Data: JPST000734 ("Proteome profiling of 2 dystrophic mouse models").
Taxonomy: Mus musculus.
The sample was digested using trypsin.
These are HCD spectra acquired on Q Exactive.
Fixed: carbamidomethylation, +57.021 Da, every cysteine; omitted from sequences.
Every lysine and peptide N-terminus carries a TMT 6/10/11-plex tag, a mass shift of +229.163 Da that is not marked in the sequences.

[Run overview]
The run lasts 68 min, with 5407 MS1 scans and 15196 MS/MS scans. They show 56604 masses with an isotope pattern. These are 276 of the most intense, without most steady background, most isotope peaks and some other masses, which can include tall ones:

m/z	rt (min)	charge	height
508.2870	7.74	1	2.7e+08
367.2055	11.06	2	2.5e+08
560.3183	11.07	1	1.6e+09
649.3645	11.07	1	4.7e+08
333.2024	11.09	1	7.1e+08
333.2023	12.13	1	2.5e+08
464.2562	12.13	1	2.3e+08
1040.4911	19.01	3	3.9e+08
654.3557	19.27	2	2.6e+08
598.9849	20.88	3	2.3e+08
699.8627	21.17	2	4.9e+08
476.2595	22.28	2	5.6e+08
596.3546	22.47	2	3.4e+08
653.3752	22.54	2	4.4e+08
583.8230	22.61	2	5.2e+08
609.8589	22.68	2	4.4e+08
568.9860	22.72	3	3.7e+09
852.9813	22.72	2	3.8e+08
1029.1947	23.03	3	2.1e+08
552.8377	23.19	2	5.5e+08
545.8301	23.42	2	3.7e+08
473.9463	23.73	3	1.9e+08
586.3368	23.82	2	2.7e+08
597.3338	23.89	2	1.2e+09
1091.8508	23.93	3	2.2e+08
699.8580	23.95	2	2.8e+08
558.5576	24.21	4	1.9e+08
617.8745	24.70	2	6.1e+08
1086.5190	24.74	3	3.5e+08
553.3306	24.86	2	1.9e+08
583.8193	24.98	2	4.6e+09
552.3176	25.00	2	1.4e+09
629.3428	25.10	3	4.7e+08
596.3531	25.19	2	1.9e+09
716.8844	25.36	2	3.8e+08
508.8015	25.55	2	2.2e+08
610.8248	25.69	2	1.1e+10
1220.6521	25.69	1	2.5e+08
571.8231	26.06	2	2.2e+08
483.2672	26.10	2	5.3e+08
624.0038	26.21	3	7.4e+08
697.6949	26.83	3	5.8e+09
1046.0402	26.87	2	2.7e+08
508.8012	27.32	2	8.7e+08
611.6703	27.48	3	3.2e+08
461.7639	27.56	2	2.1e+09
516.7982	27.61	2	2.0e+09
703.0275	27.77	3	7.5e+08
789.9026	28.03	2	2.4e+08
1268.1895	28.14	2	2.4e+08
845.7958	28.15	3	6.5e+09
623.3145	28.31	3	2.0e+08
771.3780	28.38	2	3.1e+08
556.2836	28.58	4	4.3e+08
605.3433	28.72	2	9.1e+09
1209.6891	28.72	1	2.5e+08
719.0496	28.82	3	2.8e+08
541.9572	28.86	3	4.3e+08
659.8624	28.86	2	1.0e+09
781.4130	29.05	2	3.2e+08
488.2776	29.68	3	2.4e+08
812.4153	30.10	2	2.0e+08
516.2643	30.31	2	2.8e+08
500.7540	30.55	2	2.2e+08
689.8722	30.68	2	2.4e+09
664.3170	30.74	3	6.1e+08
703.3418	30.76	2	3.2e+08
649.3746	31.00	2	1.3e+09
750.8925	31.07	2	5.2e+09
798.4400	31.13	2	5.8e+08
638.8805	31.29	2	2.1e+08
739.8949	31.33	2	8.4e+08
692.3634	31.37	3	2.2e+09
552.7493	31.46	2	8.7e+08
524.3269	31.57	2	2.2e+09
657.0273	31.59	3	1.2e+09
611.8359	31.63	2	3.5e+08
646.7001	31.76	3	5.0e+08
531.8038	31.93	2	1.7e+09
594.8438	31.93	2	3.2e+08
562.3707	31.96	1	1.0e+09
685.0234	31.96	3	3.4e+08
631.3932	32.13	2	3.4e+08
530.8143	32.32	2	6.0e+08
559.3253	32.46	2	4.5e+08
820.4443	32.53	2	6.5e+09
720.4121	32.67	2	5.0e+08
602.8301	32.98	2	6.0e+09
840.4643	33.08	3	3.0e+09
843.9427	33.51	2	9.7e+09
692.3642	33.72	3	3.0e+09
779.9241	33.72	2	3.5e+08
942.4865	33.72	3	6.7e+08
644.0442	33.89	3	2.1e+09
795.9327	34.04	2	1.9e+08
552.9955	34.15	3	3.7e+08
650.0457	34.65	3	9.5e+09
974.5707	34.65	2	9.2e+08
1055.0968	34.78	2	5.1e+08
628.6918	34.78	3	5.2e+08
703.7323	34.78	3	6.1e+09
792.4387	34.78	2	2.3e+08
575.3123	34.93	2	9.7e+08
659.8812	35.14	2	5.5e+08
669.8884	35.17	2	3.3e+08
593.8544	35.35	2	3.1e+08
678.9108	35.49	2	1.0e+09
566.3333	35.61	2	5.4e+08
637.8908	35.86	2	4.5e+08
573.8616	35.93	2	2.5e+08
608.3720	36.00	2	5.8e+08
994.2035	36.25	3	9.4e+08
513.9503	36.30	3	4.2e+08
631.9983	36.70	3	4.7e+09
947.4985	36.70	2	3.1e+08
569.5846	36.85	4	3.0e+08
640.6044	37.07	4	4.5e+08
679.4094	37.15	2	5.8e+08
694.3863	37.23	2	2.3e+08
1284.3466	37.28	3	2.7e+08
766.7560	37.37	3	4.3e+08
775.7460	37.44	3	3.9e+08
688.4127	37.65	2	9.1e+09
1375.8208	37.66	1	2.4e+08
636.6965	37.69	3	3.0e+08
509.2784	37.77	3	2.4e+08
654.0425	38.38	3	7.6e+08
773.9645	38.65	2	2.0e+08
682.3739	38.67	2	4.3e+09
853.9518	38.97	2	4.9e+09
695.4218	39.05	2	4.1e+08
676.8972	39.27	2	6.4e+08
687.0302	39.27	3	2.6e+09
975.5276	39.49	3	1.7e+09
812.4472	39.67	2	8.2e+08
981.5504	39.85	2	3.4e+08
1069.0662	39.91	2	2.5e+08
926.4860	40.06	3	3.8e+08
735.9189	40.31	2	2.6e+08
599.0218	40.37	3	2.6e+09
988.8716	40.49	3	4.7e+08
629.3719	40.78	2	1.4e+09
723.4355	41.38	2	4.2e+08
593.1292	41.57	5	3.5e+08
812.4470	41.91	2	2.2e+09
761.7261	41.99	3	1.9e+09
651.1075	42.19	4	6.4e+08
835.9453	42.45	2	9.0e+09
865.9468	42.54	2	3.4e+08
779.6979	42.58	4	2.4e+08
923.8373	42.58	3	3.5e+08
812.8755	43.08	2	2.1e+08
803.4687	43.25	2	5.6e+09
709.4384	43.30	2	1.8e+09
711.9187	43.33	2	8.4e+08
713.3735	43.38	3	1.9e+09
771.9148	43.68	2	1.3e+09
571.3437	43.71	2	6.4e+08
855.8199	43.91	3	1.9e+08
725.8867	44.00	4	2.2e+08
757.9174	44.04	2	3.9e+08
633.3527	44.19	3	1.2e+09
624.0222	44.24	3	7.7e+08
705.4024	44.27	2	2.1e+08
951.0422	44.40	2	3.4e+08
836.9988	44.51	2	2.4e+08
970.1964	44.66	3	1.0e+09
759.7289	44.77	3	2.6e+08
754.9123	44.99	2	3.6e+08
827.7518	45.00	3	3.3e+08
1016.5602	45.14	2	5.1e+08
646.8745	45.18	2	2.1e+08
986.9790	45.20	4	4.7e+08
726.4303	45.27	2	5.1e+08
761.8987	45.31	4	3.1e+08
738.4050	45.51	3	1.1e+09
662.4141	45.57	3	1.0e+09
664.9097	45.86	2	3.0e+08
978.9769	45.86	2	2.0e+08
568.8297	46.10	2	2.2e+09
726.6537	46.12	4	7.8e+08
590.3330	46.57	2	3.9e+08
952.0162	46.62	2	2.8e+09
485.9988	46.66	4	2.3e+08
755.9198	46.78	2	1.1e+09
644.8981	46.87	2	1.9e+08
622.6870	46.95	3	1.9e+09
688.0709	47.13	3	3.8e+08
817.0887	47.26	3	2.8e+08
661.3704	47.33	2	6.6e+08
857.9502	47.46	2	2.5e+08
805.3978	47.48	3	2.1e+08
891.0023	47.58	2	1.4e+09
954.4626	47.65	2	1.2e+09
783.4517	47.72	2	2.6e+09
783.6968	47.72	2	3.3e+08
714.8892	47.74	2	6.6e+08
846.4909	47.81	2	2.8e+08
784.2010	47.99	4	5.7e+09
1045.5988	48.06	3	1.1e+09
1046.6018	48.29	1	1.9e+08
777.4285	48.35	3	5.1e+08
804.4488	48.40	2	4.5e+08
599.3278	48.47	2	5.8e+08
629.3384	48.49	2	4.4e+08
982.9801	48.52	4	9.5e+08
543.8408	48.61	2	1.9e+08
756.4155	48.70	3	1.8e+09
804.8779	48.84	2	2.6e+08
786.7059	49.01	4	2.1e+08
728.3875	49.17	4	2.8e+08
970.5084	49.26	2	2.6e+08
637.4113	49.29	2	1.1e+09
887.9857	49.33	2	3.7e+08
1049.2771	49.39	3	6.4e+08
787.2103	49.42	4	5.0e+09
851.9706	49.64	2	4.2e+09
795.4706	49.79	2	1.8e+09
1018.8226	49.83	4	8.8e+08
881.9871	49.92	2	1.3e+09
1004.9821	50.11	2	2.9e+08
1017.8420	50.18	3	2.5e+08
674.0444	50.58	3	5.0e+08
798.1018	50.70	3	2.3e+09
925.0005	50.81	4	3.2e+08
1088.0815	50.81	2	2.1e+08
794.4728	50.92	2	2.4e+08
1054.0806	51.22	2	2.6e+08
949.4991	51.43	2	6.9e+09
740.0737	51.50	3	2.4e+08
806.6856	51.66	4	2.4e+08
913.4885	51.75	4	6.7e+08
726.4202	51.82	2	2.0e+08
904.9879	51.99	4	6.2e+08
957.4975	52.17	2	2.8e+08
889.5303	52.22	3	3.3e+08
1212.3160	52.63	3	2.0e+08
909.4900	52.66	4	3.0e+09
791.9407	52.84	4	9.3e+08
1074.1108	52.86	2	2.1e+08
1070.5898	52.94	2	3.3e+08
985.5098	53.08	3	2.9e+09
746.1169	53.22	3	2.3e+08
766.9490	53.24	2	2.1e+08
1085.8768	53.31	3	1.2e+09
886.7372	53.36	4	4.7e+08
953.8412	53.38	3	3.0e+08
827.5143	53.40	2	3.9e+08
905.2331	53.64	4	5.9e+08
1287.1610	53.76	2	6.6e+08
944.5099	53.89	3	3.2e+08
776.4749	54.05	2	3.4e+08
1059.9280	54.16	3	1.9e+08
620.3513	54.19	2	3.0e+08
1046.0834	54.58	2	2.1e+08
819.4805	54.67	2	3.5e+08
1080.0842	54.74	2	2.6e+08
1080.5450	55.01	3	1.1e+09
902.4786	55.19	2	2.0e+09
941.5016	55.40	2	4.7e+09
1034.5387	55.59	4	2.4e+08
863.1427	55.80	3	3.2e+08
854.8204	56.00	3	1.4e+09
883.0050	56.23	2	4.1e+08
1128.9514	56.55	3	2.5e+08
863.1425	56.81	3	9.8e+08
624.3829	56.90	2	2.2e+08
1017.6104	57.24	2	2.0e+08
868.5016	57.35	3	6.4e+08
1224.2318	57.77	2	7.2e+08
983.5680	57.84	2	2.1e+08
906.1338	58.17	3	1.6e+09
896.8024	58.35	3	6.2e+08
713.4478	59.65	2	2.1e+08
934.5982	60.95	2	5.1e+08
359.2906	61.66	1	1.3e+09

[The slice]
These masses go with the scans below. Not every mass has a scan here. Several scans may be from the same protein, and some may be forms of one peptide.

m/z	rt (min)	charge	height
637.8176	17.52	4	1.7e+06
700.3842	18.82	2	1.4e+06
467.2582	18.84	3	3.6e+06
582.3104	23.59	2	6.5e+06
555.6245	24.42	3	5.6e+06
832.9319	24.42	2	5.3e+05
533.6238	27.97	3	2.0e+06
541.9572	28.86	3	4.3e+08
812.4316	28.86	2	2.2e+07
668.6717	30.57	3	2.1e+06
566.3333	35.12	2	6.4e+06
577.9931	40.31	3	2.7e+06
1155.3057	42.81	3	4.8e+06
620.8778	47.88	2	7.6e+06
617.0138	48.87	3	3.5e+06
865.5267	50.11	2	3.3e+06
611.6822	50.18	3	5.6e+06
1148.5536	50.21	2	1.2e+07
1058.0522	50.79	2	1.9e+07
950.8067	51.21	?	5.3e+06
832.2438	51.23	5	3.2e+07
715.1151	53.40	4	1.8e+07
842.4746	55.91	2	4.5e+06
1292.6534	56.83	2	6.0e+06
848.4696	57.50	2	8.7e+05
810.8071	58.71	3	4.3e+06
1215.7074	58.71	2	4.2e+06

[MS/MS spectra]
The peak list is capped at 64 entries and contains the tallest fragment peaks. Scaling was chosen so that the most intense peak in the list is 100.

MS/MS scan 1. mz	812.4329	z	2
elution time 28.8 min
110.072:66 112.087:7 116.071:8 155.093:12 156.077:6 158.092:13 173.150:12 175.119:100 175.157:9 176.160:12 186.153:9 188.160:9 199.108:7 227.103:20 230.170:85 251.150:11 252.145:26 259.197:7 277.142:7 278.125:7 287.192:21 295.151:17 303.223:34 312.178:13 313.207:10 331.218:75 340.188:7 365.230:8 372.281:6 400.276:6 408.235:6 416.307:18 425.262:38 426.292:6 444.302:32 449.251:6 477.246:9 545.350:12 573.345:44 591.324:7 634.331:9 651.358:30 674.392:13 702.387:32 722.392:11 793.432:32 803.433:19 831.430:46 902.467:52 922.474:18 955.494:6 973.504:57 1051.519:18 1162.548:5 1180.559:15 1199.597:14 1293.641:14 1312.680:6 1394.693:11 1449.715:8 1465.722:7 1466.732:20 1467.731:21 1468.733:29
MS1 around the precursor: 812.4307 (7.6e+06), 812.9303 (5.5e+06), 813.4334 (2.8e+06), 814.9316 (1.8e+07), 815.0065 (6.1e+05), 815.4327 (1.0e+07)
Proposed sequence: TIEEEAAPEIHR [almost certain, 99%]
From: Voltage-dependent L-type calcium channel subunit alpha-1S (Cacna1s, Q02789)
Explained peaks: y(1)+ 175.119, whole tag 230.170, b(1)+ 331.218, immonium H 110.072, b(7)+ 973.504, b(6)+ 902.467, b(5)+ 831.430, b(3)+ 573.345, y(3)+ 425.262, a(1)+ 303.223, b(4)+ 702.387, b(2)+ 444.302, y(7)+ 793.432, y(5)+ 651.358, int. PE 227.103, precursor-H2O++ 803.433, a(2)+ 416.307, y(9)+ 1051.519, y(8)+ 922.474, y(2)-NH3+ 295.151, y(10)+ 1180.559, b(9)+ 1199.597, y(11)+ 1293.641, y(2)+ 312.178, a(4)+ 674.392, y(1)-NH3+ 158.092, a(3)+ 545.350, y(6)+ 722.392, int. IH 251.150, y(5)-NH3+ 634.331, int. PEIH 477.246, int. PEI 340.188, immonium R-NH3 112.087, int. PE-CO 199.108, y(3)-NH3+ 408.235, b(10)+ 1312.680, b(2)-H2O+ 426.292, b(7)-H2O+ 955.494, y(10)-H2O+ 1162.548

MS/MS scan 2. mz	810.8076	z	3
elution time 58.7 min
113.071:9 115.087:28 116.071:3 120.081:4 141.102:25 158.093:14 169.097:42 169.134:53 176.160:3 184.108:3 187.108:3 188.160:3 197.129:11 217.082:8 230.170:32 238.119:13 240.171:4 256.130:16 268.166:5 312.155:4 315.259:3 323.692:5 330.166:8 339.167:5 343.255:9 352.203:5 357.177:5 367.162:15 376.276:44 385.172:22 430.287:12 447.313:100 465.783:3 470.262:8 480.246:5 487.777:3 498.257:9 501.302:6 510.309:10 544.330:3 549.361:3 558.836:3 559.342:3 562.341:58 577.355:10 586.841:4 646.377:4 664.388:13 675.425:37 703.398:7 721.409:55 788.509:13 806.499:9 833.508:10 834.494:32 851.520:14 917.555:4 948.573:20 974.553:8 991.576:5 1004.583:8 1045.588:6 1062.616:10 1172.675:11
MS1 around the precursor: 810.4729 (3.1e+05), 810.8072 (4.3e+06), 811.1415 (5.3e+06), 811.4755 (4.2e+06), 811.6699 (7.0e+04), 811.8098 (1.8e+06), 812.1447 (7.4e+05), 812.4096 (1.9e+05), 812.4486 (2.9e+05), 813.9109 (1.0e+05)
Proposed sequence: LSFSGLR[Deamidated]APVPASELLDAK [highly likely, 90%]
From: Plectin (Plec, Q9QXS1)
Explained peaks: y(2)+ 447.313, y(3)+ 562.341, b(5)+ 721.409, int. PV-CO 169.134, y(1)+ 376.276, int. AP 169.097, y(4)+ 675.425, b(6)+ 834.494, whole tag 230.170, int. AP-CO 141.102, int. PASE 385.172, int. PAS 256.130, y(5)+ 788.509, int. PAS-H2O 238.119, b(4)+ 664.388, b(2)+ 430.287, y(9)+ 1172.675, int. PV 197.129, b(8)+ 1062.616, b(3)+ 577.355, int. PASEL 498.257, b(1)+ 343.255, a(6)+ 806.499, int. SEL 330.166, int. SE 217.082, y(7)+ 1004.583, b(7)-NH3+ 974.553, b(5)-H2O+ 703.398, b(8)-NH3+ 1045.588, b(7)+ 991.576, int. APV 268.166, immonium F 120.081, int. SEL-H2O 312.155, y(6)+ 917.555, y(9)++ 586.841, b(4)-H2O+ 646.377, a(3)+ 549.361, b(3)-H2O+ 559.342, a(1)+ 315.259, b(7)-NH3++ 487.777, y(3)-H2O+ 544.330

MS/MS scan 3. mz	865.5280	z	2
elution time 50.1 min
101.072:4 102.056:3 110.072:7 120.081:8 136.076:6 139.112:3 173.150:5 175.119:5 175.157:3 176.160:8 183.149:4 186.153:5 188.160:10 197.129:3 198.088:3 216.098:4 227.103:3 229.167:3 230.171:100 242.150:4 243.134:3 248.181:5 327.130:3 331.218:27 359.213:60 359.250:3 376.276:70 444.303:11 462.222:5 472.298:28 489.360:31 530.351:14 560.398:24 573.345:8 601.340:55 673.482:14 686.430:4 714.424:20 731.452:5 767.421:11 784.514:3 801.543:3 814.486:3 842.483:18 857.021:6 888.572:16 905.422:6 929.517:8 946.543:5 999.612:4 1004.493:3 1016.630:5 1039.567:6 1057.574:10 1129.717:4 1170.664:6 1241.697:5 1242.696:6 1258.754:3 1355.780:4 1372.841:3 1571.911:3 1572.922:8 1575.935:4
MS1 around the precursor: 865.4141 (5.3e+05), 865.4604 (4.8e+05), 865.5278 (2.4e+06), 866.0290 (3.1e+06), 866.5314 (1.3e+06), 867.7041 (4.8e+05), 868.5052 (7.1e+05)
Proposed sequence: IEEIEREIIK [highly likely, 90%]; alternatively EIEIEREIIK [less likely, 10%]
The order of two neighbouring residues is in doubt.
From: Chromodomain helicase DNA binding protein 3 (Chd3, B1AR17)
Explained peaks for the first candidate: whole tag 230.171, y(1)+ 376.276, b(3)+ 601.340, y(2)+ 489.360, b(2)+ 472.298, b(4)+ 714.424, y(5)++ 444.303, a(3)+ 573.345, b(8)+ 13C 1242.696, precursor-NH3++ 857.021, y(6)+ 1016.630, b(8)+ 1241.697, y(6)-NH3+ 999.612, y(7)+ 1129.717, a(4)+ 686.430, y(8)+ 1258.754, immonium E 102.056, y(1)-NH3+ 359.250

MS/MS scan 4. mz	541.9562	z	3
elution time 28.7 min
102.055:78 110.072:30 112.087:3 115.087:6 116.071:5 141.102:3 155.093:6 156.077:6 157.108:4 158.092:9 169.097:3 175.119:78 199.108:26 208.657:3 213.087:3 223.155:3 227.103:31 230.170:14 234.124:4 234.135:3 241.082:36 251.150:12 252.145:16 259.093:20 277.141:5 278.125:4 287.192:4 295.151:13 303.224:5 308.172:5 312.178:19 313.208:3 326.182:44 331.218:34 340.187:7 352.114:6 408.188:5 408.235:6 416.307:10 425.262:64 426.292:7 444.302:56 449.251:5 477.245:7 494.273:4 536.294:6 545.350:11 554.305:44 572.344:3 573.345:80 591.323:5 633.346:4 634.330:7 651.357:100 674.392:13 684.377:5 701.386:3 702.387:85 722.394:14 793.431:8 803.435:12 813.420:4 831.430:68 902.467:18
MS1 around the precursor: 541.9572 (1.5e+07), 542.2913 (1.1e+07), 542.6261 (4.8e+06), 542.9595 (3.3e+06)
The same neutral mass as scan 1, at another charge and at about the same time. Recurring here: scan 1's b(5)+, b(6)+, y(1)+, y(2)+, y(3)+, y(5)+, y(6)+ and y(7)+.
Proposed sequence: TIEEEAAPEIHR [almost certain, 99%]
From: Voltage-dependent L-type calcium channel subunit alpha-1S (Cacna1s, Q02789)
Explained peaks: y(5)+ 651.357, b(4)+ 702.387, b(3)+ 573.345, y(1)+ 175.119, immonium E 102.055, b(5)+ 831.430, y(3)+ 425.262, b(2)+ 444.302, y(4)+ 554.305, y(5)++ 326.182, int. EE-H2O 241.082, b(1)+ 331.218, int. PE 227.103, immonium H 110.072, int. PE-CO 199.108, int. EE 259.093, y(2)+ 312.178, b(6)+ 902.467, whole tag 230.170, y(6)+ 722.394, a(4)+ 674.392, y(2)-NH3+ 295.151, int. IH 251.150, a(5)+ 803.435, a(3)+ 545.350, a(2)+ 416.307, y(1)-NH3+ 158.092, y(7)+ 793.431, y(5)-NH3+ 634.330, int. PEIH 477.245, int. PEI 340.187, b(2)-H2O+ 426.292, y(3)-NH3+ 408.235, y(4)-H2O+ 536.294, a(1)+ 303.224, b(4)-H2O+ 684.377, b(5)-H2O+ 813.420, y(1)-H2O+ 157.108, y(5)-H2O+ 633.346, int. IH-CO 223.155, immonium R-NH3 112.087, int. AP-CO 141.102, int. AP 169.097

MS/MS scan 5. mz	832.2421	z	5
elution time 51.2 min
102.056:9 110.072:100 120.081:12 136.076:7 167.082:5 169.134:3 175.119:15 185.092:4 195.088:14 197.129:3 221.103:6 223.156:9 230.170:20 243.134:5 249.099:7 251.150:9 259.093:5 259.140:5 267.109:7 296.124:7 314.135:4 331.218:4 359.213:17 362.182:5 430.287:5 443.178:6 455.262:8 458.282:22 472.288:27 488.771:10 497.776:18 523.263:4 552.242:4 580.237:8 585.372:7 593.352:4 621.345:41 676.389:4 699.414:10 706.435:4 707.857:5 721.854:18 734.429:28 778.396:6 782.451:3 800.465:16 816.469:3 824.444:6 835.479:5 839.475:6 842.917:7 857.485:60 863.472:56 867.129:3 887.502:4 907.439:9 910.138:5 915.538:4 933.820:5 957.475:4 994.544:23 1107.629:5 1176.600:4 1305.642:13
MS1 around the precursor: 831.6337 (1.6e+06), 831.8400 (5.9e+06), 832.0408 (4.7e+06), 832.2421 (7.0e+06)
Proposed sequence: EVYLEPSEEHIEEVSLKEEAFTIHGTNLPVTR picked at isotope +3 [almost certain, 99%]
From: Laminin subunit alpha-2 (Lama2, Q60675)
Explained peaks: immonium H 110.072, y(8)+ 857.485, b(5)+ 863.472, b(3)+ 621.345, b(4)+ 734.429, y(4)+ 472.288, y(9)+ 994.544, b(2)+ 458.282, whole tag 230.170, b(10)++ 721.854, y(9)++ 497.776, b(1)+ 359.213, y(7)+ 800.465, y(1)+ 175.119, int. HG 195.088, b(9)+ 1305.642, immonium F 120.081, y(9)-H2O++ 488.771, y(6)+ 699.414, b(13)++ 907.439, immonium E 102.056, int. HI 251.150, int. HI-CO 223.156, int. PSEEH 580.237, y(4)-NH3+ 455.262, int. EH 267.109, immonium Y 136.076, b(12)++ 842.917, int. EH-H2O 249.099, y(5)+ 585.372, int. EPS-H2O 296.124, y(8)-H2O+ 839.475, int. EPSE 443.178, b(11)++ 778.396, int. PS-H2O 167.082, a(5)+ 835.479, b(19)+++ 910.138, y(2)-NH3+ 259.140, int. EE 259.093, b(20)+++ 933.820, a(2)+ 430.287, y(10)+ 1107.629, int. LE 243.134, a(1)+ 331.218, int. EPS 314.135, b(8)+ 1176.600, a(3)+ 593.352, a(4)+ 706.435, int. PS 185.092, b(18)+++ 867.129, int. PV-CO 169.134, y(7)-H2O+ 782.451, int. PV 197.129

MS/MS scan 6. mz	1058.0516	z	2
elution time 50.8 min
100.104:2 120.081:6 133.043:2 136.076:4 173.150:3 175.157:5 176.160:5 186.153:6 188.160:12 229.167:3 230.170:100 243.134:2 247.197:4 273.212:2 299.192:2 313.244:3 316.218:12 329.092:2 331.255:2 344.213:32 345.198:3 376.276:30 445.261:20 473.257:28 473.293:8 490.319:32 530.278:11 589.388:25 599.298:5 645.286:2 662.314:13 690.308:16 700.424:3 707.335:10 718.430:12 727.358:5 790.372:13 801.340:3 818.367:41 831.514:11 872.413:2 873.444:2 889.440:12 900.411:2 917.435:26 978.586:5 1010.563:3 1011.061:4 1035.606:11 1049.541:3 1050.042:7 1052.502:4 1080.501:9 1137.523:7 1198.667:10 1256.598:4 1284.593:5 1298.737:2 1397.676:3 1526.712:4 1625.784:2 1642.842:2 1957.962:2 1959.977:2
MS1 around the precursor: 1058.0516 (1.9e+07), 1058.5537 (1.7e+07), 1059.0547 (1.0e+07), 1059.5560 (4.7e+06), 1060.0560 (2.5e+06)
Proposed sequence: NEGCQVYGFLEVNK [almost certain, 99%]
From: Endoplasmic reticulum-Golgi intermediate compartment protein 3 (Ergic3, Q9CQE7)
Explained peaks: whole tag 230.170, b(5)+ 818.367, b(1)+ 344.213, y(2)+ 490.319, y(1)+ 376.276, b(2)+ 473.257, b(6)+ 917.435, y(3)+ 589.388, a(2)+ 445.261, b(4)+ 690.308, a(5)+ 790.372, a(4)+ 662.314, a(6)+ 889.440, a(1)+ 316.218, y(4)+ 718.430, y(7)+ 1035.606, y(5)+ 831.514, b(3)+ 530.278, y(8)+ 1198.667, b(7)+ 1080.501, y(2)-NH3+ 473.293, precursor-NH3++ 13C 1050.042, b(8)+ 1137.523, immonium F 120.081, b(9)+ 1284.593, y(6)+ 978.586, b(11)+ 1526.712, a(9)+ 1256.598, a(7)+ 1052.502, immonium Y 136.076, b(10)+ 1397.676, precursor-NH3++ 1049.541, y(4)-H2O+ 700.424, b(5)-NH3+ 801.340, int. LE 243.134, y(12)+ 1642.842, b(6)-NH3+ 900.411, immonium C(cam) 133.043, b(12)+ 1625.784

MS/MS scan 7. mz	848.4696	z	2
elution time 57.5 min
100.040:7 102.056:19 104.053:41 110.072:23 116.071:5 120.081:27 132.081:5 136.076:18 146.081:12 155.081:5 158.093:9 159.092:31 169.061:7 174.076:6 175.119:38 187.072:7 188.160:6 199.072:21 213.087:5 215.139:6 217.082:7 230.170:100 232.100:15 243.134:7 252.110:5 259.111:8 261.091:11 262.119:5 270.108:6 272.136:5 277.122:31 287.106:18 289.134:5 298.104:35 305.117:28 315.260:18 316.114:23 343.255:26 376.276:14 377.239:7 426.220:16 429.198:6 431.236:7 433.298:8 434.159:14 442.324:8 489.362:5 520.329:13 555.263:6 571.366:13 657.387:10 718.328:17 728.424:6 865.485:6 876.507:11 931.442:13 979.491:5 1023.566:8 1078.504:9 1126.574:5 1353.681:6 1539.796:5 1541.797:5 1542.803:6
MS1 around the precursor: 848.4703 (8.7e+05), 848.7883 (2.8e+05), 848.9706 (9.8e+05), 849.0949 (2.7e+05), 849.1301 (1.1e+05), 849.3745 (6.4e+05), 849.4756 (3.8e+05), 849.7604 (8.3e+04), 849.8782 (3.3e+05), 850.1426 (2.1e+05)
Proposed sequence: LVEFSAFLEQQR [almost certain, 99%]
From: Transcriptional enhancer factor TEF-1 (Tead1, P30051)
Explained peaks: whole tag 230.170, y(1)+ 175.119, immonium F 120.081, b(1)+ 343.255, immonium E 102.056, a(1)+ 315.260, b(3)+ 571.366, b(6)+ 876.507, y(1)-NH3+ 158.093, b(2)+ 442.324, b(7)+ 1023.566, y(3)+ 431.236, y(11)+ 1353.681

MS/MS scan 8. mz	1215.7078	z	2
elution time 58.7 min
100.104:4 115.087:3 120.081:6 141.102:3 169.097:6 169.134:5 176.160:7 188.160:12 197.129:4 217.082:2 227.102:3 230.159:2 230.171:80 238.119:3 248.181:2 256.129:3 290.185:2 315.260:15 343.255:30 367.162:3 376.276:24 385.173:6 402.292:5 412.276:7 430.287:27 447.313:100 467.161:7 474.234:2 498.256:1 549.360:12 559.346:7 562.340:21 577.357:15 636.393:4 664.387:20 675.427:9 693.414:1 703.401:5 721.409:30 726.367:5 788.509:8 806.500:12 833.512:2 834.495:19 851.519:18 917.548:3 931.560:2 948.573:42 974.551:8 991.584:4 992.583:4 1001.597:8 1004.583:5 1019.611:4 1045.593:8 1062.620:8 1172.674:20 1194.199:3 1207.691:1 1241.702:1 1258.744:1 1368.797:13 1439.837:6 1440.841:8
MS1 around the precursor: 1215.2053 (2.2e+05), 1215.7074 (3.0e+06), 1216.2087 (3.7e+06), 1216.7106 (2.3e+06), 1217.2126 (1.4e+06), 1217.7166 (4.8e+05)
Same neutral mass as scan 2, in a different charge state and at about the same time. Shared peaks include scan 2's y(1)+, y(2)+, y(3)+, y(4)+, y(5)+, y(6)+, y(7)+ and y(9)+.
Proposed sequence: LSFSGLR[Deamidated]APVPASELLDAK [highly likely, 90%]
From: Plectin (Plec, Q9QXS1)
Explained peaks: y(2)+ 447.313, whole tag 230.171, b(1)+ 343.255, b(5)+ 721.409, b(2)+ 430.287, y(1)+ 376.276, y(3)+ 562.340, b(4)+ 664.387, y(9)+ 1172.674, b(6)+ 834.495, b(3)+ 577.357, a(1)+ 315.260, y(11)+ 1368.797, a(6)+ 806.500, a(3)+ 549.360, y(4)+ 675.427, y(12)+ 13C 1440.841, b(8)-NH3+ 1045.593, y(5)+ 788.509, b(8)+ 1062.620, b(7)-NH3+ 974.551, b(2)-H2O+ 412.276, b(3)-H2O+ 559.346, y(12)+ 1439.837, int. AP 169.097, int. PASE 385.173, immonium F 120.081, y(7)+ 1004.583, a(2)+ 402.292, b(5)-H2O+ 703.401, int. PV-CO 169.134, a(4)+ 636.393, b(7)+ 13C 992.583, int. PV 197.129, b(7)+ 991.584, int. AP-CO 141.102, int. PAS-H2O 238.119, int. PAS 256.129, y(6)+ 917.548, int. SE 217.082, int. PASEL 498.256, b(10)-NH3+ 1241.702, b(10)+ 1258.744, a(5)+ 693.414

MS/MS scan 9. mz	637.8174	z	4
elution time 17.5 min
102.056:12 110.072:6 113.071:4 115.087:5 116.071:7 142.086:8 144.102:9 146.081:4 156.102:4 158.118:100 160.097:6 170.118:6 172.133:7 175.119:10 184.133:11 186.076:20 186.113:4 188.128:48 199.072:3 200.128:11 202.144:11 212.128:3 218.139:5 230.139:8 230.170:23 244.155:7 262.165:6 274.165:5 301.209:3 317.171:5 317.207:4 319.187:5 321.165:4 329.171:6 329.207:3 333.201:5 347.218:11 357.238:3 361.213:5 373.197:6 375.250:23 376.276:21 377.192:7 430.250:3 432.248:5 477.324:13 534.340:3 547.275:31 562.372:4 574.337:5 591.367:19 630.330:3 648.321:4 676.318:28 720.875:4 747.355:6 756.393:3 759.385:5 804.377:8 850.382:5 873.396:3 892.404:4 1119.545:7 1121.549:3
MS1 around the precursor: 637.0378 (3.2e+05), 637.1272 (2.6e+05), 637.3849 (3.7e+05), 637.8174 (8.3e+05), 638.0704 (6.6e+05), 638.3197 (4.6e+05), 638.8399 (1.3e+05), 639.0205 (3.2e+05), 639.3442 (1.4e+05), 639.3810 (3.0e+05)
Proposed sequence: MADEAGSEAHREGETRN[Deamidated]TK [highly likely, 90%]
From: Fibrinogen alpha chain (Fga, E9PV24)
Explained peaks: b(3)+ 547.275, b(4)+ 676.318, whole tag 230.170, y(1)+ 376.276, y(2)+ 477.324, immonium E 102.056, b(6)+ 804.377, b(5)+ 747.355, immonium H 110.072, y(3)-H2O+ 574.337, b(1)+ 361.213, b(2)+ 432.248, b(14)++ 850.382, a(4)+ 648.321, y(10)-NH3++ 720.875, y(11)-NH3++ 756.393, b(7)-H2O+ 873.396

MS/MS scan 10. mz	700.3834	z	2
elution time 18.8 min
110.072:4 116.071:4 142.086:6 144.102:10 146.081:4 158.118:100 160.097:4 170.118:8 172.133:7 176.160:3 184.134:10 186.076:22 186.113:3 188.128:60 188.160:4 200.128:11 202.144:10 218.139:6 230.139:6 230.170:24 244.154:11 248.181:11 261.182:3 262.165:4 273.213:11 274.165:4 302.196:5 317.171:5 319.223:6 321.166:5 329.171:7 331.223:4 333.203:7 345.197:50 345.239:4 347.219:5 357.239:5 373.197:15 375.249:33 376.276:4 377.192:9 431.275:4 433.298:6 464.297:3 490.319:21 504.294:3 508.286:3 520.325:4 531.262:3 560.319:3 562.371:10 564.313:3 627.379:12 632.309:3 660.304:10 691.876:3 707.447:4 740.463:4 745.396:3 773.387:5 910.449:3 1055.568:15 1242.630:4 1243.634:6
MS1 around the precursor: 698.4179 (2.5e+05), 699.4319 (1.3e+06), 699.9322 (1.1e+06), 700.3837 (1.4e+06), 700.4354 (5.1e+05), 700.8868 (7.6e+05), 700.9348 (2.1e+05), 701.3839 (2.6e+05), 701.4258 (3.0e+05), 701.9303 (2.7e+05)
Proposed sequence: N[Deamidated]GEELHGGK [almost certain, 99%]
From: Vacuolar protein sorting-associated protein 35 (Vps35, Q9EQH3)
Explained peaks: b(1)+ 345.197, whole tag 230.170, y(3)+ 490.319, y(8)+ 1055.568, y(4)+ 627.379, b(4)+ 660.304, y(2)+ 433.298, b(5)+ 773.387, y(5)+ 740.463, immonium H 110.072, y(1)+ 376.276, a(4)+ 632.309, a(5)+ 745.396, b(3)+ 531.262, b(6)+ 910.449, precursor-NH3++ 691.876

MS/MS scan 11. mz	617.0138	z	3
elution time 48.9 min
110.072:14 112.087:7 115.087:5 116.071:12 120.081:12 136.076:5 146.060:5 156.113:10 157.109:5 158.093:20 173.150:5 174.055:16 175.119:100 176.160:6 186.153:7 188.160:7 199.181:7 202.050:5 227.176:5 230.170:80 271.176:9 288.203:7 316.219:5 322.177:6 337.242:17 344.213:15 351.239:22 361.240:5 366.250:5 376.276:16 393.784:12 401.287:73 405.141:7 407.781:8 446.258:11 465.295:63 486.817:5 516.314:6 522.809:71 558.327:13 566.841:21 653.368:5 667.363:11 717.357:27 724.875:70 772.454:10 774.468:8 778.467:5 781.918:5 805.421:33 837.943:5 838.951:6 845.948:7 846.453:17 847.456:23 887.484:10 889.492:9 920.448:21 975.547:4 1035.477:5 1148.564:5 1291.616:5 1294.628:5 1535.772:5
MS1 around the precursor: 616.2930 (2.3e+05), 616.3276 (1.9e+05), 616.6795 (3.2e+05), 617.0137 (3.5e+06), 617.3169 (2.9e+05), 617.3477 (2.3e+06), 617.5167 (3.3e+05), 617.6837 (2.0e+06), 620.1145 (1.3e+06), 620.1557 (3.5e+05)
Proposed sequence: NKLDDAW[Dioxidation]DLLR [highly likely, 90%]
From: Laminin subunit alpha-2 (Lama2, Q60675)
Explained peaks: y(1)+ 175.119, whole tag 230.170, y(3)+ 401.287, b(5)++ 522.809, b(8)++ 724.875, b(4)++ 465.295, y(6)+ 805.421, y(5)-NH3+ 717.357, b(2)++ 351.239, y(7)+ 920.448, y(1)-NH3+ 158.093, b(1)+ 344.213, b(6)++ 558.327, b(7)++ 667.363, y(2)-NH3+ 271.176, b(3)++ 407.781, int. LL-CO 199.181, immonium R-NH3 112.087, int. DAW[Dioxidation] 405.141, y(2)+ 288.203, y(4)+ 516.314, y(8)+ 1035.477, a(1)+ 316.219, y(1)-H2O+ 157.109, y(9)+ 1148.564, int. LL 227.176

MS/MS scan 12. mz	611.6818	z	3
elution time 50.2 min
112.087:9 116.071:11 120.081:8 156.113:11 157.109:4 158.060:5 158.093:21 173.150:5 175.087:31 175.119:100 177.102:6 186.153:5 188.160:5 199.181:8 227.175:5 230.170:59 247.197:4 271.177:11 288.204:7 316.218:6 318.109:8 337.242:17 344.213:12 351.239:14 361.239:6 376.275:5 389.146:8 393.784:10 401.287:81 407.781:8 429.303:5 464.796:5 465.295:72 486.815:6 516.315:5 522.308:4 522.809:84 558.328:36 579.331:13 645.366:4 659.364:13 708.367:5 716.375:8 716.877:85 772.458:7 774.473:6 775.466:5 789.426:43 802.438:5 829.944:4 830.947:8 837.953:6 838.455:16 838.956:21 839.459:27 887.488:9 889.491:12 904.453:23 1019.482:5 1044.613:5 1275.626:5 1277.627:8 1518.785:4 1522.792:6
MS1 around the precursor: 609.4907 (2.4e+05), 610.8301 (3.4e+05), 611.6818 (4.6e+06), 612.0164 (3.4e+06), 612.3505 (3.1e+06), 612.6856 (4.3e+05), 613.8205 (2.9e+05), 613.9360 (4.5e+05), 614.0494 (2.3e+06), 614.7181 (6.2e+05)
Against scan 11, the neutral mass is about 16.00 Da lighter. Shared peaks include that scan's b(3)++, b(4)++, b(5)++, b(6)++, y(1)+, y(2)+, y(3)+ and y(4)+. Moved by the same mass, divided by the ion's charge: that scan's b(7)++ to 659.364, b(8)++ to 716.877, y(6)+ to 789.426, y(7)+ to 904.453, y(8)+ to 1019.482.
Proposed sequence: NKLDDAW[Oxidation]DLLR [highly likely, 90%]
From: Laminin subunit alpha-2 (Lama2, Q60675)
Explained peaks: y(1)+ 175.119, b(8)++ 716.877, b(5)++ 522.809, y(3)+ 401.287, b(4)++ 465.295, whole tag 230.170, y(6)+ 789.426, b(6)++ 558.328, y(7)+ 904.453, y(1)-NH3+ 158.093, b(2)++ 351.239, b(7)++ 659.364, b(1)+ 344.213, y(2)-NH3+ 271.177, immonium R-NH3 112.087, int. W[Oxidation]D 318.109, int. LL-CO 199.181, int. DAW[Oxidation] 389.146, b(3)++ 407.781, y(2)+ 288.204, a(1)+ 316.218, int. LL 227.175, b(8)-NH3++ 708.367, y(4)+ 516.315, y(8)+ 1019.482, b(5)+ 1044.613, y(1)-H2O+ 157.109

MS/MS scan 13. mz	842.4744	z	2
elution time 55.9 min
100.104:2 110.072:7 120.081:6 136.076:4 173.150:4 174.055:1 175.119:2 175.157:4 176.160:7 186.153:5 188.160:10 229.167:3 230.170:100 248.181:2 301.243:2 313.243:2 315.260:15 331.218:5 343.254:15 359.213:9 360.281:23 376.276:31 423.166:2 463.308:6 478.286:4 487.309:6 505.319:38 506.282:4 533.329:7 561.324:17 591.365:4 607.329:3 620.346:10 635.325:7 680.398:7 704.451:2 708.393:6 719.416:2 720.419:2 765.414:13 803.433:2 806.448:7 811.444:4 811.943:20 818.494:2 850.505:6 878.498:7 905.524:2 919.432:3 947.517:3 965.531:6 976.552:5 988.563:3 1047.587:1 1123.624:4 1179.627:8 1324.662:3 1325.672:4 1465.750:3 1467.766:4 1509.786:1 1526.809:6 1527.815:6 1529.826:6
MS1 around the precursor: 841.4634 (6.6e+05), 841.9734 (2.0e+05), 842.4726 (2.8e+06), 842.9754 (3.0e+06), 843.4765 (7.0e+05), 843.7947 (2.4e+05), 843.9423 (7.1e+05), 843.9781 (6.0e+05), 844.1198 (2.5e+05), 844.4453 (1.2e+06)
Proposed sequence: LW[Dioxidation]FGLSVDEK [highly likely, 90%]
From: Dysferlin (Dysf, Q9ESD7)
Explained peaks: whole tag 230.170, y(2)+ 505.319, y(1)+ 376.276, b(2)+ 561.324, b(1)+ 343.254, a(1)+ 315.260, b(4)+ 765.414, y(3)+ 620.346, b(8)+ 1179.627, b(5)+ 878.498, a(2)+ 533.329, y(5)+ 806.448, a(3)+ 680.398, immonium F 120.081, b(3)+ 708.393, a(5)+ 850.505, y(2)-H2O+ 487.309, b(6)+ 965.531, y(7)+ 976.552, y(9)-NH3+ 13C 1325.672, y(8)+ 1123.624, y(9)-NH3+ 1324.662, b(6)-H2O+ 947.517, int. W[Dioxidation]FG 423.166, y(4)+ 719.416

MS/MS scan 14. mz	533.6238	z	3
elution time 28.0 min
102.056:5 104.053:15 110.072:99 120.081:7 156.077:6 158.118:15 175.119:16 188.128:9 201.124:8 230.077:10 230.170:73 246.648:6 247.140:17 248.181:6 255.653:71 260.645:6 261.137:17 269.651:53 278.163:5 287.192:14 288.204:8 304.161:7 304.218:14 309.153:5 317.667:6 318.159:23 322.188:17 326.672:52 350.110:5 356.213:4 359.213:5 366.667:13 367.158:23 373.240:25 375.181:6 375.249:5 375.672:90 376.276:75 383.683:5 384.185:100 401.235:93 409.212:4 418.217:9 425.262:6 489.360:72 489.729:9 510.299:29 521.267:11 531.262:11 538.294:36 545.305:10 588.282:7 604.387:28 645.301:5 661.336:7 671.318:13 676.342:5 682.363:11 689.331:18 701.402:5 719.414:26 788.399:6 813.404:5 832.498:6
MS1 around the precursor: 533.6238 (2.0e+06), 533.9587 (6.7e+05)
Proposed sequence: GNHNDLN[Deamidated]DLK [almost certain, 99%]
From: Laminin subunit alpha-2 (Lama2, Q60675)
Explained peaks: b(5)++ 384.185, immonium H 110.072, b(2)+ 401.235, b(5)-NH3++ 375.672, y(1)+ 376.276, whole tag 230.170, y(2)+ 489.360, b(3)++ 269.651, b(4)++ 326.672, b(3)+ 538.294, a(3)+ 510.299, y(3)+ 604.387, y(4)+ 719.414, a(2)+ 373.240, b(4)-NH3++ 318.159, b(3)-NH3++ 261.137, b(1)+ 287.192, b(3)-NH3+ 521.267, int. ND 230.077, b(7)-NH3++ 489.729, b(5)-H2O++ 375.181, b(4)-H2O++ 317.667, b(3)-H2O++ 260.645, y(5)+ 832.498, y(4)-H2O+ 701.402

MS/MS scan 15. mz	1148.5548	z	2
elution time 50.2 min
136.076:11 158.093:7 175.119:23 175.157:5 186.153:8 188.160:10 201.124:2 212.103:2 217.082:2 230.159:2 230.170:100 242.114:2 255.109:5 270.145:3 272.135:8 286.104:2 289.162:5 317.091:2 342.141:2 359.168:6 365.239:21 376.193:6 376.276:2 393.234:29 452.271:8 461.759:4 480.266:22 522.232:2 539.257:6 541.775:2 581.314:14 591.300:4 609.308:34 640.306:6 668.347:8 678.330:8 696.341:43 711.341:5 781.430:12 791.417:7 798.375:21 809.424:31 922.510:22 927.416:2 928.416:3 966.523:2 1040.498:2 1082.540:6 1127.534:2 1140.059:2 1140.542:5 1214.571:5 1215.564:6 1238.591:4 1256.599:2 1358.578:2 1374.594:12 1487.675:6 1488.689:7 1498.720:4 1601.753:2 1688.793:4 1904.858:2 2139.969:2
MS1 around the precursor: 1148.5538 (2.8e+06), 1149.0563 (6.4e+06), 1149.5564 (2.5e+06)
Proposed sequence: YSESLLCSSLESATYSNR [almost certain, 99%]
From: Mitochondrial import receptor subunit TOM34 (Tomm34, Q9CYG7)
Explained peaks: whole tag 230.170, b(4)+ 696.341, b(3)+ 609.308, b(5)+ 809.424, b(1)+ 393.234, y(1)+ 175.119, b(6)+ 922.510, b(2)+ 480.266, a(1)+ 365.239, y(7)+ 798.375, a(3)+ 581.314, a(5)+ 781.430, y(12)+ 1374.594, immonium Y 136.076, b(4)-H2O+ 678.330, a(2)+ 452.271, a(4)+ 668.347, y(2)-NH3+ 272.135, y(1)-NH3+ 158.093, b(5)-H2O+ 791.417, y(13)+ 13C 1488.689, y(3)+ 376.193, y(5)+ 640.306, y(11)+ 13C 1215.564, y(4)+ 539.257, b(7)+ 1082.540, y(3)-NH3+ 359.168, y(13)+ 1487.675, y(6)+ 711.341, y(11)+ 1214.571, y(2)+ 289.162, b(11)+ 1498.720, b(3)-H2O+ 591.300, b(9)-H2O+ 1238.591, b(9)+ 1256.599, y(4)-NH3+ 522.232, y(10)+ 1127.534, y(9)+ 1040.498, y(8)+ 927.416, int. SE 217.082, int. SL 201.124

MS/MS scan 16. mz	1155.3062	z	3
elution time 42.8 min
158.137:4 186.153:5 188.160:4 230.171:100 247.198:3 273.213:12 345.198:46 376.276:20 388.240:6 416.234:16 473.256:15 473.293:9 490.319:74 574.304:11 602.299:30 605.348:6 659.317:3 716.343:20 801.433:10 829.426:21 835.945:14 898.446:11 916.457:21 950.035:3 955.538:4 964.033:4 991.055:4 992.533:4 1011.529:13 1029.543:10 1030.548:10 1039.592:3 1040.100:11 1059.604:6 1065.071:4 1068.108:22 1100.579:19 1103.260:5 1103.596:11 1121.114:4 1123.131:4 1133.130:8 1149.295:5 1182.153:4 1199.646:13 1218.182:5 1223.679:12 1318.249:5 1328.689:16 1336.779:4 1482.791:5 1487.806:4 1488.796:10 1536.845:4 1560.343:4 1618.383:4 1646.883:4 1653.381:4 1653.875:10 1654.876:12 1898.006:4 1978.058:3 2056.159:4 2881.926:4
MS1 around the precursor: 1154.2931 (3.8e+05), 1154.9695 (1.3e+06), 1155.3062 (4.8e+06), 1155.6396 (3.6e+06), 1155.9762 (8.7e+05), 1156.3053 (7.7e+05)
Proposed sequence: DAGEGGLSLAVEGPSKAEITCKDNK picked at isotope +1 [almost certain, 99%]
From: Filamin-C (Flnc, Q8VHX6)
Explained peaks: whole tag 230.171, y(2)+ 490.319, b(1)+ 345.198, b(4)+ 602.299, y(13)++ 1068.108, b(7)+ 829.426, b(8)+ 916.457, y(1)+ 376.276, b(6)+ 716.343, b(10)+ 1100.579, b(12)+ 1328.689, b(2)+ 416.234, b(3)+ 473.256, b(11)+ 1199.646, b(9)-H2O+ 1011.529, y(6)+ 1223.679, b(8)-H2O+ 898.446, a(4)+ 574.304, y(12)++ 13C 1040.100, b(9)+ 13C 1030.548, a(7)+ 801.433, b(9)+ 1029.543, y(2)-NH3+ 473.293, y(3)+ 605.348, y(13)-NH3++ 1059.604, a(2)+ 388.240, precursor-NH3+++ 1149.295, y(9)+ 1536.845, y(15)++ 1182.153, b(16)++ 964.033, b(5)+ 659.317, y(12)++ 1039.592

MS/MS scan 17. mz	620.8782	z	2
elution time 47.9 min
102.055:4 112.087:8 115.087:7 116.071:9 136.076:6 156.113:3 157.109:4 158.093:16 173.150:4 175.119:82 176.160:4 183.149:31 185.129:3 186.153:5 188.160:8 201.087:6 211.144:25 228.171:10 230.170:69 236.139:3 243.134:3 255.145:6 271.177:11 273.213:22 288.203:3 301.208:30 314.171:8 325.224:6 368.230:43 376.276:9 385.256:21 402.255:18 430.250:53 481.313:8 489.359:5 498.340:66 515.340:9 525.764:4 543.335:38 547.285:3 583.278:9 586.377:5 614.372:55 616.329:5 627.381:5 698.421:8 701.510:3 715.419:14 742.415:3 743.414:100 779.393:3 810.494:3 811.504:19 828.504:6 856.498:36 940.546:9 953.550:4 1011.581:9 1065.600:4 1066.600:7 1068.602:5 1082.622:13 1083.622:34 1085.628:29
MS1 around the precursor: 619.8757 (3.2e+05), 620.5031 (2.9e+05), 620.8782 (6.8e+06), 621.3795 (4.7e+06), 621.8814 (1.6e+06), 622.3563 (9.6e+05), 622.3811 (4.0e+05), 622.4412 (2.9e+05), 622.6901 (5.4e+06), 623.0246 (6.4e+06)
Proposed sequence: AELAELPLR [almost certain, 99%]
From: Vacuolar protein sorting-associated protein 35 (Vps35, Q9EQH3)
Explained peaks: b(5)+ 743.414, y(1)+ 175.119, whole tag 230.170, y(4)+ 498.340, b(4)+ 614.372, b(2)+ 430.250, y(3)-NH3+ 368.230, b(3)+ 543.335, b(6)+ 856.498, int. LP-CO 183.149, b(1)+ 301.208, int. LP 211.144, a(1)+ 273.213, y(3)+ 385.256, y(7)+ 811.504, a(2)+ 402.255, y(1)-NH3+ 158.093, a(5)+ 715.419, y(2)-NH3+ 271.177, y(8)+ 940.546, a(3)+ 515.340, y(4)-NH3+ 481.313, y(6)+ 698.421, immonium R-NH3 112.087, int. ELA 314.171, a(6)+ 828.504, int. AE 201.087, y(5)+ 627.381, a(4)+ 586.377, immonium E 102.055, y(1)-H2O+ 157.109, b(7)+ 953.550, y(2)+ 288.203, int. EL 243.134, int. LA 185.129

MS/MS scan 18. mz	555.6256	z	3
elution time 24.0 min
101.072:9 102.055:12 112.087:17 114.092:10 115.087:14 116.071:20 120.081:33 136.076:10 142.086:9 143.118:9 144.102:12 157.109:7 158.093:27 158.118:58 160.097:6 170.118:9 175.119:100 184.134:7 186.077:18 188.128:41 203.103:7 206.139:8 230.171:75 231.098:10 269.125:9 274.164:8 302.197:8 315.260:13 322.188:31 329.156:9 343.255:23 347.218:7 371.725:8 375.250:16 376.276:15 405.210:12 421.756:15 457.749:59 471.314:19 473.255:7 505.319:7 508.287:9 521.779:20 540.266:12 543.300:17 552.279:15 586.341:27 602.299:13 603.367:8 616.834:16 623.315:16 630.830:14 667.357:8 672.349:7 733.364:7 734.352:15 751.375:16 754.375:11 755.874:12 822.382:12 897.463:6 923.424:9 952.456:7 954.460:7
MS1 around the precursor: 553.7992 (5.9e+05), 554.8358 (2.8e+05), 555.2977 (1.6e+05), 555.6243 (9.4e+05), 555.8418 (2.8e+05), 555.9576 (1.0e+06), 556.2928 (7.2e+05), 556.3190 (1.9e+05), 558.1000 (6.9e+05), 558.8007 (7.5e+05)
Proposed sequence: IQDRGDQAFTER [almost certain, 99%]
From: MAP kinase-activated protein kinase 2 (Mapkapk2, P49138)
Explained peaks: y(1)+ 175.119, whole tag 230.171, b(6)++ 457.749, immonium F 120.081, y(1)-NH3+ 158.093, b(3)+ 586.341, b(1)+ 343.255, b(7)++ 521.779, b(2)+ 471.314, immonium R-NH3 112.087, y(6)+ 751.375, y(5)+ 623.315, y(6)-NH3+ 734.352, y(4)+ 552.279, b(9)++ 630.830, a(1)+ 315.260, y(9)++ 540.266, y(3)+ 405.210, immonium E 102.055, int. TE 231.098, int. DRG 329.156, y(8)+ 923.424, immonium Q 101.072, b(4)++ 371.725, int. TE-CO 203.103, b(10)-H2O++ 672.349, y(1)-H2O+ 157.109, y(6)-H2O+ 733.364, b(6)-NH3+ 897.463

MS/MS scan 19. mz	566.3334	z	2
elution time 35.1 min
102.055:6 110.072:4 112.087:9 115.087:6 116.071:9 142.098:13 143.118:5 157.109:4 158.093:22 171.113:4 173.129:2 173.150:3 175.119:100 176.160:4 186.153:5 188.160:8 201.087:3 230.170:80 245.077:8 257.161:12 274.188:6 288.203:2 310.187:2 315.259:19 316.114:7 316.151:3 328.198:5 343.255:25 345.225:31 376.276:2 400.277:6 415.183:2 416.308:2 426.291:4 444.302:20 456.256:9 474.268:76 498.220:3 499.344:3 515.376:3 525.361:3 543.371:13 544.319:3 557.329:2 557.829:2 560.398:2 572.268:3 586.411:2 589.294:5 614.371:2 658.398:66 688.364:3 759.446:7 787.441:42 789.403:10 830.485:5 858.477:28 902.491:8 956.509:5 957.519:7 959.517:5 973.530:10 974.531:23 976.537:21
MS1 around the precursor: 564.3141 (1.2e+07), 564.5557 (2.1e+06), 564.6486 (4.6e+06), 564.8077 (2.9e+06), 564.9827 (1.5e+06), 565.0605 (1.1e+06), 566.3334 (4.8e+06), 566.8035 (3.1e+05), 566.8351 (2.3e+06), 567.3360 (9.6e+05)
Proposed sequence: LTVDEAVR [almost certain, 99%]
From: Plectin (Plec, Q9QXS1)
Explained peaks: y(1)+ 175.119, whole tag 230.170, y(4)+ 474.268, b(4)+ 658.398, b(5)+ 787.441, y(3)+ 345.225, b(6)+ 858.477, b(1)+ 343.255, y(1)-NH3+ 158.093, b(2)+ 444.302, a(1)+ 315.259, b(3)+ 543.371, y(2)-NH3+ 257.161, y(4)-H2O+ 456.256, immonium R-NH3 112.087, int. DE 245.077, int. DEA 316.114, a(5)+ 759.446, immonium E 102.055, y(2)+ 274.188, y(5)+ 589.294, int. AV-CO 143.118, a(6)+ 830.485, y(3)-NH3+ 328.198, y(1)-H2O+ 157.109, int. AV 171.113, b(2)-H2O+ 426.291, y(5)-NH3+ 572.268, int. TVD 316.151, y(6)+ 688.364, b(3)-H2O+ 525.361, int. EA 201.087, a(3)+ 515.376, int. VDEA 415.183, a(2)+ 416.308, precursor-H2O++ 13C 557.829, precursor-H2O++ 557.329

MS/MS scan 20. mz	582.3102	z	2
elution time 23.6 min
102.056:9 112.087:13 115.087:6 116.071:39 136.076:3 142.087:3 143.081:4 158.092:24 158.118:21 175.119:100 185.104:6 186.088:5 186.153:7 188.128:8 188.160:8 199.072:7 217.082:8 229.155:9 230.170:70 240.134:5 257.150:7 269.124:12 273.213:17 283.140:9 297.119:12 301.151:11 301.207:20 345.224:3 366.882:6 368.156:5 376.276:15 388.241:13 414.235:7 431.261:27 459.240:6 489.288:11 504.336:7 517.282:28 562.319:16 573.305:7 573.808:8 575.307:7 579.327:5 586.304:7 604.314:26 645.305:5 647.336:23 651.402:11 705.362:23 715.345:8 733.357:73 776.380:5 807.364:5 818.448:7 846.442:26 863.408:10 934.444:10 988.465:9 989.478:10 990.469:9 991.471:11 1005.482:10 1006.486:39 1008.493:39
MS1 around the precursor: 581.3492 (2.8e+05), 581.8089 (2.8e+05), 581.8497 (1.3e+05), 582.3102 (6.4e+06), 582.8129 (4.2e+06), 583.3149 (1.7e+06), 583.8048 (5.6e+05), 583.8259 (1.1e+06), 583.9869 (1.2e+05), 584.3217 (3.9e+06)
Proposed sequence: ASESELE[Methyl]R [highly likely, 90%]
From: Plectin (Plec, Q9QXS1)
Explained peaks: y(1)+ 175.119, b(5)+ 733.357, whole tag 230.170, b(3)+ 517.282, y(3)+ 431.261, b(6)+ 846.442, b(4)+ 604.314, y(1)-NH3+ 158.092, y(5)+ 647.336, a(5)+ 705.362, b(1)+ 301.207, a(1)+ 273.213, b(2)+ 388.241, immonium R-NH3 112.087, y(2)-NH3+ 301.151, a(3)+ 489.288, y(7)+ 863.408, immonium E 102.056, int. LE[Methyl]-CO 229.155, int. SE 217.082, precursor-H2O++ 13C 573.808, b(5)-H2O+ 715.345, b(4)-H2O+ 586.304, int. LE[Methyl] 257.150, a(6)+ 818.448, y(3)-NH3+ 414.235, int. SE-H2O 199.072, precursor-H2O++ 573.305, y(6)+ 776.380

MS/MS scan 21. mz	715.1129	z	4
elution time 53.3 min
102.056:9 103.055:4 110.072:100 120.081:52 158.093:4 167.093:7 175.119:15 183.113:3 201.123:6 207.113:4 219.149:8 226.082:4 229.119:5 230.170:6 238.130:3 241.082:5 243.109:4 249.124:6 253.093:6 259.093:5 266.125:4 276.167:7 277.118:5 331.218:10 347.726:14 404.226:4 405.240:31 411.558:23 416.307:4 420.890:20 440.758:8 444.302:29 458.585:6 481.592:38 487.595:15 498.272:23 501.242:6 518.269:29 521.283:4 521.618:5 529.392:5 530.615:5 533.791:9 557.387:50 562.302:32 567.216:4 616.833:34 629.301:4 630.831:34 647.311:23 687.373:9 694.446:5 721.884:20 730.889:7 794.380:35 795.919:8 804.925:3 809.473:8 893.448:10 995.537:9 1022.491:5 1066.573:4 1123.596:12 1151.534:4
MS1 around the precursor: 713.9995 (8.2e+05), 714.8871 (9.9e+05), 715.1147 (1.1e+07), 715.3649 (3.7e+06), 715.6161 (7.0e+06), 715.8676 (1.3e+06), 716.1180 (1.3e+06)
Proposed sequence: TLLHDADAGHLSFVEEVFENQTR [almost certain, 99%]
From: Dysferlin (Dysf, Q9ESD7)
Explained peaks: immonium H 110.072, immonium F 120.081, b(3)+ 557.387, y(6)+ 794.380, b(10)++ 630.831, b(9)++ 562.302, b(5)++ 405.240, y(4)+ 518.269, b(2)+ 444.302, b(7)++ 498.272, y(5)+ 647.311, b(12)-H2O++ 721.884, b(10)+++ 420.890, b(12)+++ 487.595, y(1)+ 175.119, b(4)++ 347.726, b(9)+ 1123.596, b(1)+ 331.218, y(7)+ 893.448, immonium E 102.056, b(11)++ 687.373, b(8)++ 533.791, b(7)+ 995.537, b(5)+ 809.473, b(6)++ 440.758, b(12)++ 730.889, y(2)+ 276.167, whole tag 230.170, b(11)+++ 458.585, int. FE-CO 249.124, y(4)-NH3+ 501.242, int. HD 253.093, int. LS 201.123, int. FE 277.118, int. EE-H2O 241.082, int. VE 229.119, int. EE 259.093, y(8)+ 1022.491, a(3)+ 529.392, b(4)+ 694.446, y(3)+ 404.226, y(9)+ 1151.534, y(1)-NH3+ 158.093, y(5)-H2O+ 629.301, a(2)+ 416.307, int. NQ 243.109, b(8)+ 1066.573, int. AGH 266.125, int. LS-H2O 183.113

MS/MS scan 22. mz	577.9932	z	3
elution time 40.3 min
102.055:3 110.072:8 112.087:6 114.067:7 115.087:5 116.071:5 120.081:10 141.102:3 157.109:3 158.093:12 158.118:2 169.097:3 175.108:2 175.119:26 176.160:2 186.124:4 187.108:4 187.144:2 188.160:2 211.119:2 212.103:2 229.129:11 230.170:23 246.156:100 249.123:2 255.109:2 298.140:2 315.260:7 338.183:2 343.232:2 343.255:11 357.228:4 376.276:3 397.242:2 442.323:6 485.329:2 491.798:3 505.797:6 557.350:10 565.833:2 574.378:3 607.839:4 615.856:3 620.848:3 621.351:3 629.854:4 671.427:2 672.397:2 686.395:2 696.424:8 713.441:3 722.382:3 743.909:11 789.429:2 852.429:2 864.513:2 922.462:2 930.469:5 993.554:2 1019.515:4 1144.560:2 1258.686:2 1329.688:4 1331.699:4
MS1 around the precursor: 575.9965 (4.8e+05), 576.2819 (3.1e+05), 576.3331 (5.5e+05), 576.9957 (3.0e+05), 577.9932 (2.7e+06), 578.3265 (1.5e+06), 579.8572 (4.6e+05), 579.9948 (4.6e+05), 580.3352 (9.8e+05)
Proposed sequence: IVDRPAEFTIDAR [almost certain, 99%]
From: Filamin-C (Flnc, Q8VHX6)
Explained peaks: y(2)+ 246.156, y(1)+ 175.119, whole tag 230.170, y(1)-NH3+ 158.093, b(11)++ 743.909, y(2)-NH3+ 229.129, b(1)+ 343.255, b(3)+ 557.350, immonium F 120.081, b(4)-NH3+ 696.424, a(1)+ 315.260, immonium R-NH3 112.087, b(2)+ 442.323, b(7)++ 505.797, b(9)++ 629.854, b(4)++ 357.228, y(9)+ 1019.515, y(1)-H2O+ 157.109, b(9)-H2O++ 13C 621.351, b(9)-H2O++ 620.848, y(6)+ 722.382, int. PA 169.097, int. PA-CO 141.102, immonium E 102.055, int. PAE 298.140, b(5)-NH3++ 397.242, b(7)-NH3+ 993.554, b(6)-NH3+ 864.513, b(10)++ 686.395, y(8)+ 922.462, int. FT 249.123

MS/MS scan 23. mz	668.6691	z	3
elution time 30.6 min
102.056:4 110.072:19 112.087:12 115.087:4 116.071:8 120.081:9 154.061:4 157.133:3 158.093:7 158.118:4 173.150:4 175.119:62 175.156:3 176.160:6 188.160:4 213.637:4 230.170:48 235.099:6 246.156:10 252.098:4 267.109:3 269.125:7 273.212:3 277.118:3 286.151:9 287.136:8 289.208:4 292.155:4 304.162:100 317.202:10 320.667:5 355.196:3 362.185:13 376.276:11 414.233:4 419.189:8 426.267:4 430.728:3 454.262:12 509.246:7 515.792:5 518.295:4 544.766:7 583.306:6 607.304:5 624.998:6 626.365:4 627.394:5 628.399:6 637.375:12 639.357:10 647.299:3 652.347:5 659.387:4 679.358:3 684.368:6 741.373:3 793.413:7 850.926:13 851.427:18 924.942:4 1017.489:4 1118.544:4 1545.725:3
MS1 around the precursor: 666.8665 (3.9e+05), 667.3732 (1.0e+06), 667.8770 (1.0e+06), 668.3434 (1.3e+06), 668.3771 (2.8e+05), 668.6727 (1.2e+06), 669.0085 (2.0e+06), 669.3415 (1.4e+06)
Proposed sequence: SHEGTFEAIRLDDER [almost certain, 99%]
From: Collagen alpha-2(VI) chain (Col6a2, Q02788)
Explained peaks: y(2)+ 304.162, y(1)+ 175.119, whole tag 230.170, immonium H 110.072, b(13)++ 13C 851.427, b(13)++ 850.926, b(5)-H2O++ 362.185, immonium R-NH3 112.087, b(2)+ 454.262, b(1)+ 317.202, immonium F 120.081, y(2)-H2O+ 286.151, y(3)+ 419.189, y(2)-NH3+ 287.136, b(8)++ 544.766, b(12)++ 793.413, y(1)-NH3+ 158.093, b(7)++ 509.246, b(3)+ 583.306, b(4)++ 320.667, immonium E 102.056, b(3)++ 292.155, a(2)+ 426.267, a(1)+ 289.208, b(7)+ 1017.489, int. FE 277.118, int. HE 267.109, y(5)+ 647.299, b(5)+ 741.373, b(10)++ 679.358

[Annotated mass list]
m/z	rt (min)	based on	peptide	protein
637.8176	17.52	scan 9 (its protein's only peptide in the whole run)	MADEAGSEAHREGETRN[Deamidated]TK	Fga (rests on one peptide)
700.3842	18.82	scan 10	N[Deamidated]GEELHGGK	Vps35
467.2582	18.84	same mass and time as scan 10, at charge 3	N[Deamidated]GEELHGGK	Vps35
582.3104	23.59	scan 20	ASESELE[Methyl]R	Plec
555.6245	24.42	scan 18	IQDRGDQAFTER	Mapkapk2
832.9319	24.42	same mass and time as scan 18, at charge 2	IQDRGDQAFTER	Mapkapk2
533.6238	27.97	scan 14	GNHNDLN[Deamidated]DLK	Lama2
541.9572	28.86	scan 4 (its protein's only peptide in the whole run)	TIEEEAAPEIHR	Cacna1s (rests on one peptide)
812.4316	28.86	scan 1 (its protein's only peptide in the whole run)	TIEEEAAPEIHR	Cacna1s (rests on one peptide)
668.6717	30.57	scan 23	SHEGTFEAIRLDDER	Col6a2
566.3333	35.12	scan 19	LTVDEAVR	Plec
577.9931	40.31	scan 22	IVDRPAEFTIDAR	Flnc
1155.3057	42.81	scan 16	DAGEGGLSLAVEGPSKAEITCKDNK picked at isotope +1	Flnc
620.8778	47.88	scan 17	AELAELPLR	Vps35
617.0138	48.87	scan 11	NKLDDAW[Dioxidation]DLLR	Lama2
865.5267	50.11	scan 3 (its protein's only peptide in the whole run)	IEEIEREIIK	Chd3 (rests on one peptide)
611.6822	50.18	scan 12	NKLDDAW[Oxidation]DLLR	Lama2
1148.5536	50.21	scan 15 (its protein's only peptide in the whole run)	YSESLLCSSLESATYSNR	Tomm34 (rests on one peptide)
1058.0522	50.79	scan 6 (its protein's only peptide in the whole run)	NEGCQVYGFLEVNK	Ergic3 (rests on one peptide)
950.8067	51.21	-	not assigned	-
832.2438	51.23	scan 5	EVYLEPSEEHIEEVSLKEEAFTIHGTNLPVTR picked at isotope +3	Lama2
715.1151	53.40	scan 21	TLLHDADAGHLSFVEEVFENQTR	Dysf
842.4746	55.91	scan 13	LW[Dioxidation]FGLSVDEK	Dysf
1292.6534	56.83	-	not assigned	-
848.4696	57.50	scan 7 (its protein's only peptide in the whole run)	LVEFSAFLEQQR	Tead1 (rests on one peptide)
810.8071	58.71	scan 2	LSFSGLR[Deamidated]APVPASELLDAK	Plec
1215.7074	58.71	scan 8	LSFSGLR[Deamidated]APVPASELLDAK	Plec

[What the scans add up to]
- Scans 2, 8, 19 and 20: 3 peptides of Plectin (Plec, Q9QXS1). These scans cover residues 2046-2053, 3220-3227 and 3447-3465 of its 4691 residues.
- Scans 5, 11, 12 and 14: 3 peptides of Laminin subunit alpha-2 (Lama2, Q60675). These scans cover residues 636-667, 1777-1787 and 1986-1995 of its 3118 residues.
- Scans 10 and 17: 2 peptides of Vacuolar protein sorting-associated protein 35 (Vps35, Q9EQH3). These scans cover residues 574-582 and 686-694 of its 796 residues.
- Scans 13 and 21: 2 peptides of Dysferlin (Dysf, Q9ESD7). These scans cover residues 866-875 and 947-969 of its 2090 residues.
- Scans 16 and 22: 2 peptides of Filamin-C (Flnc, Q8VHX6). These scans cover residues 684-696 and 1887-1911 of its 2726 residues.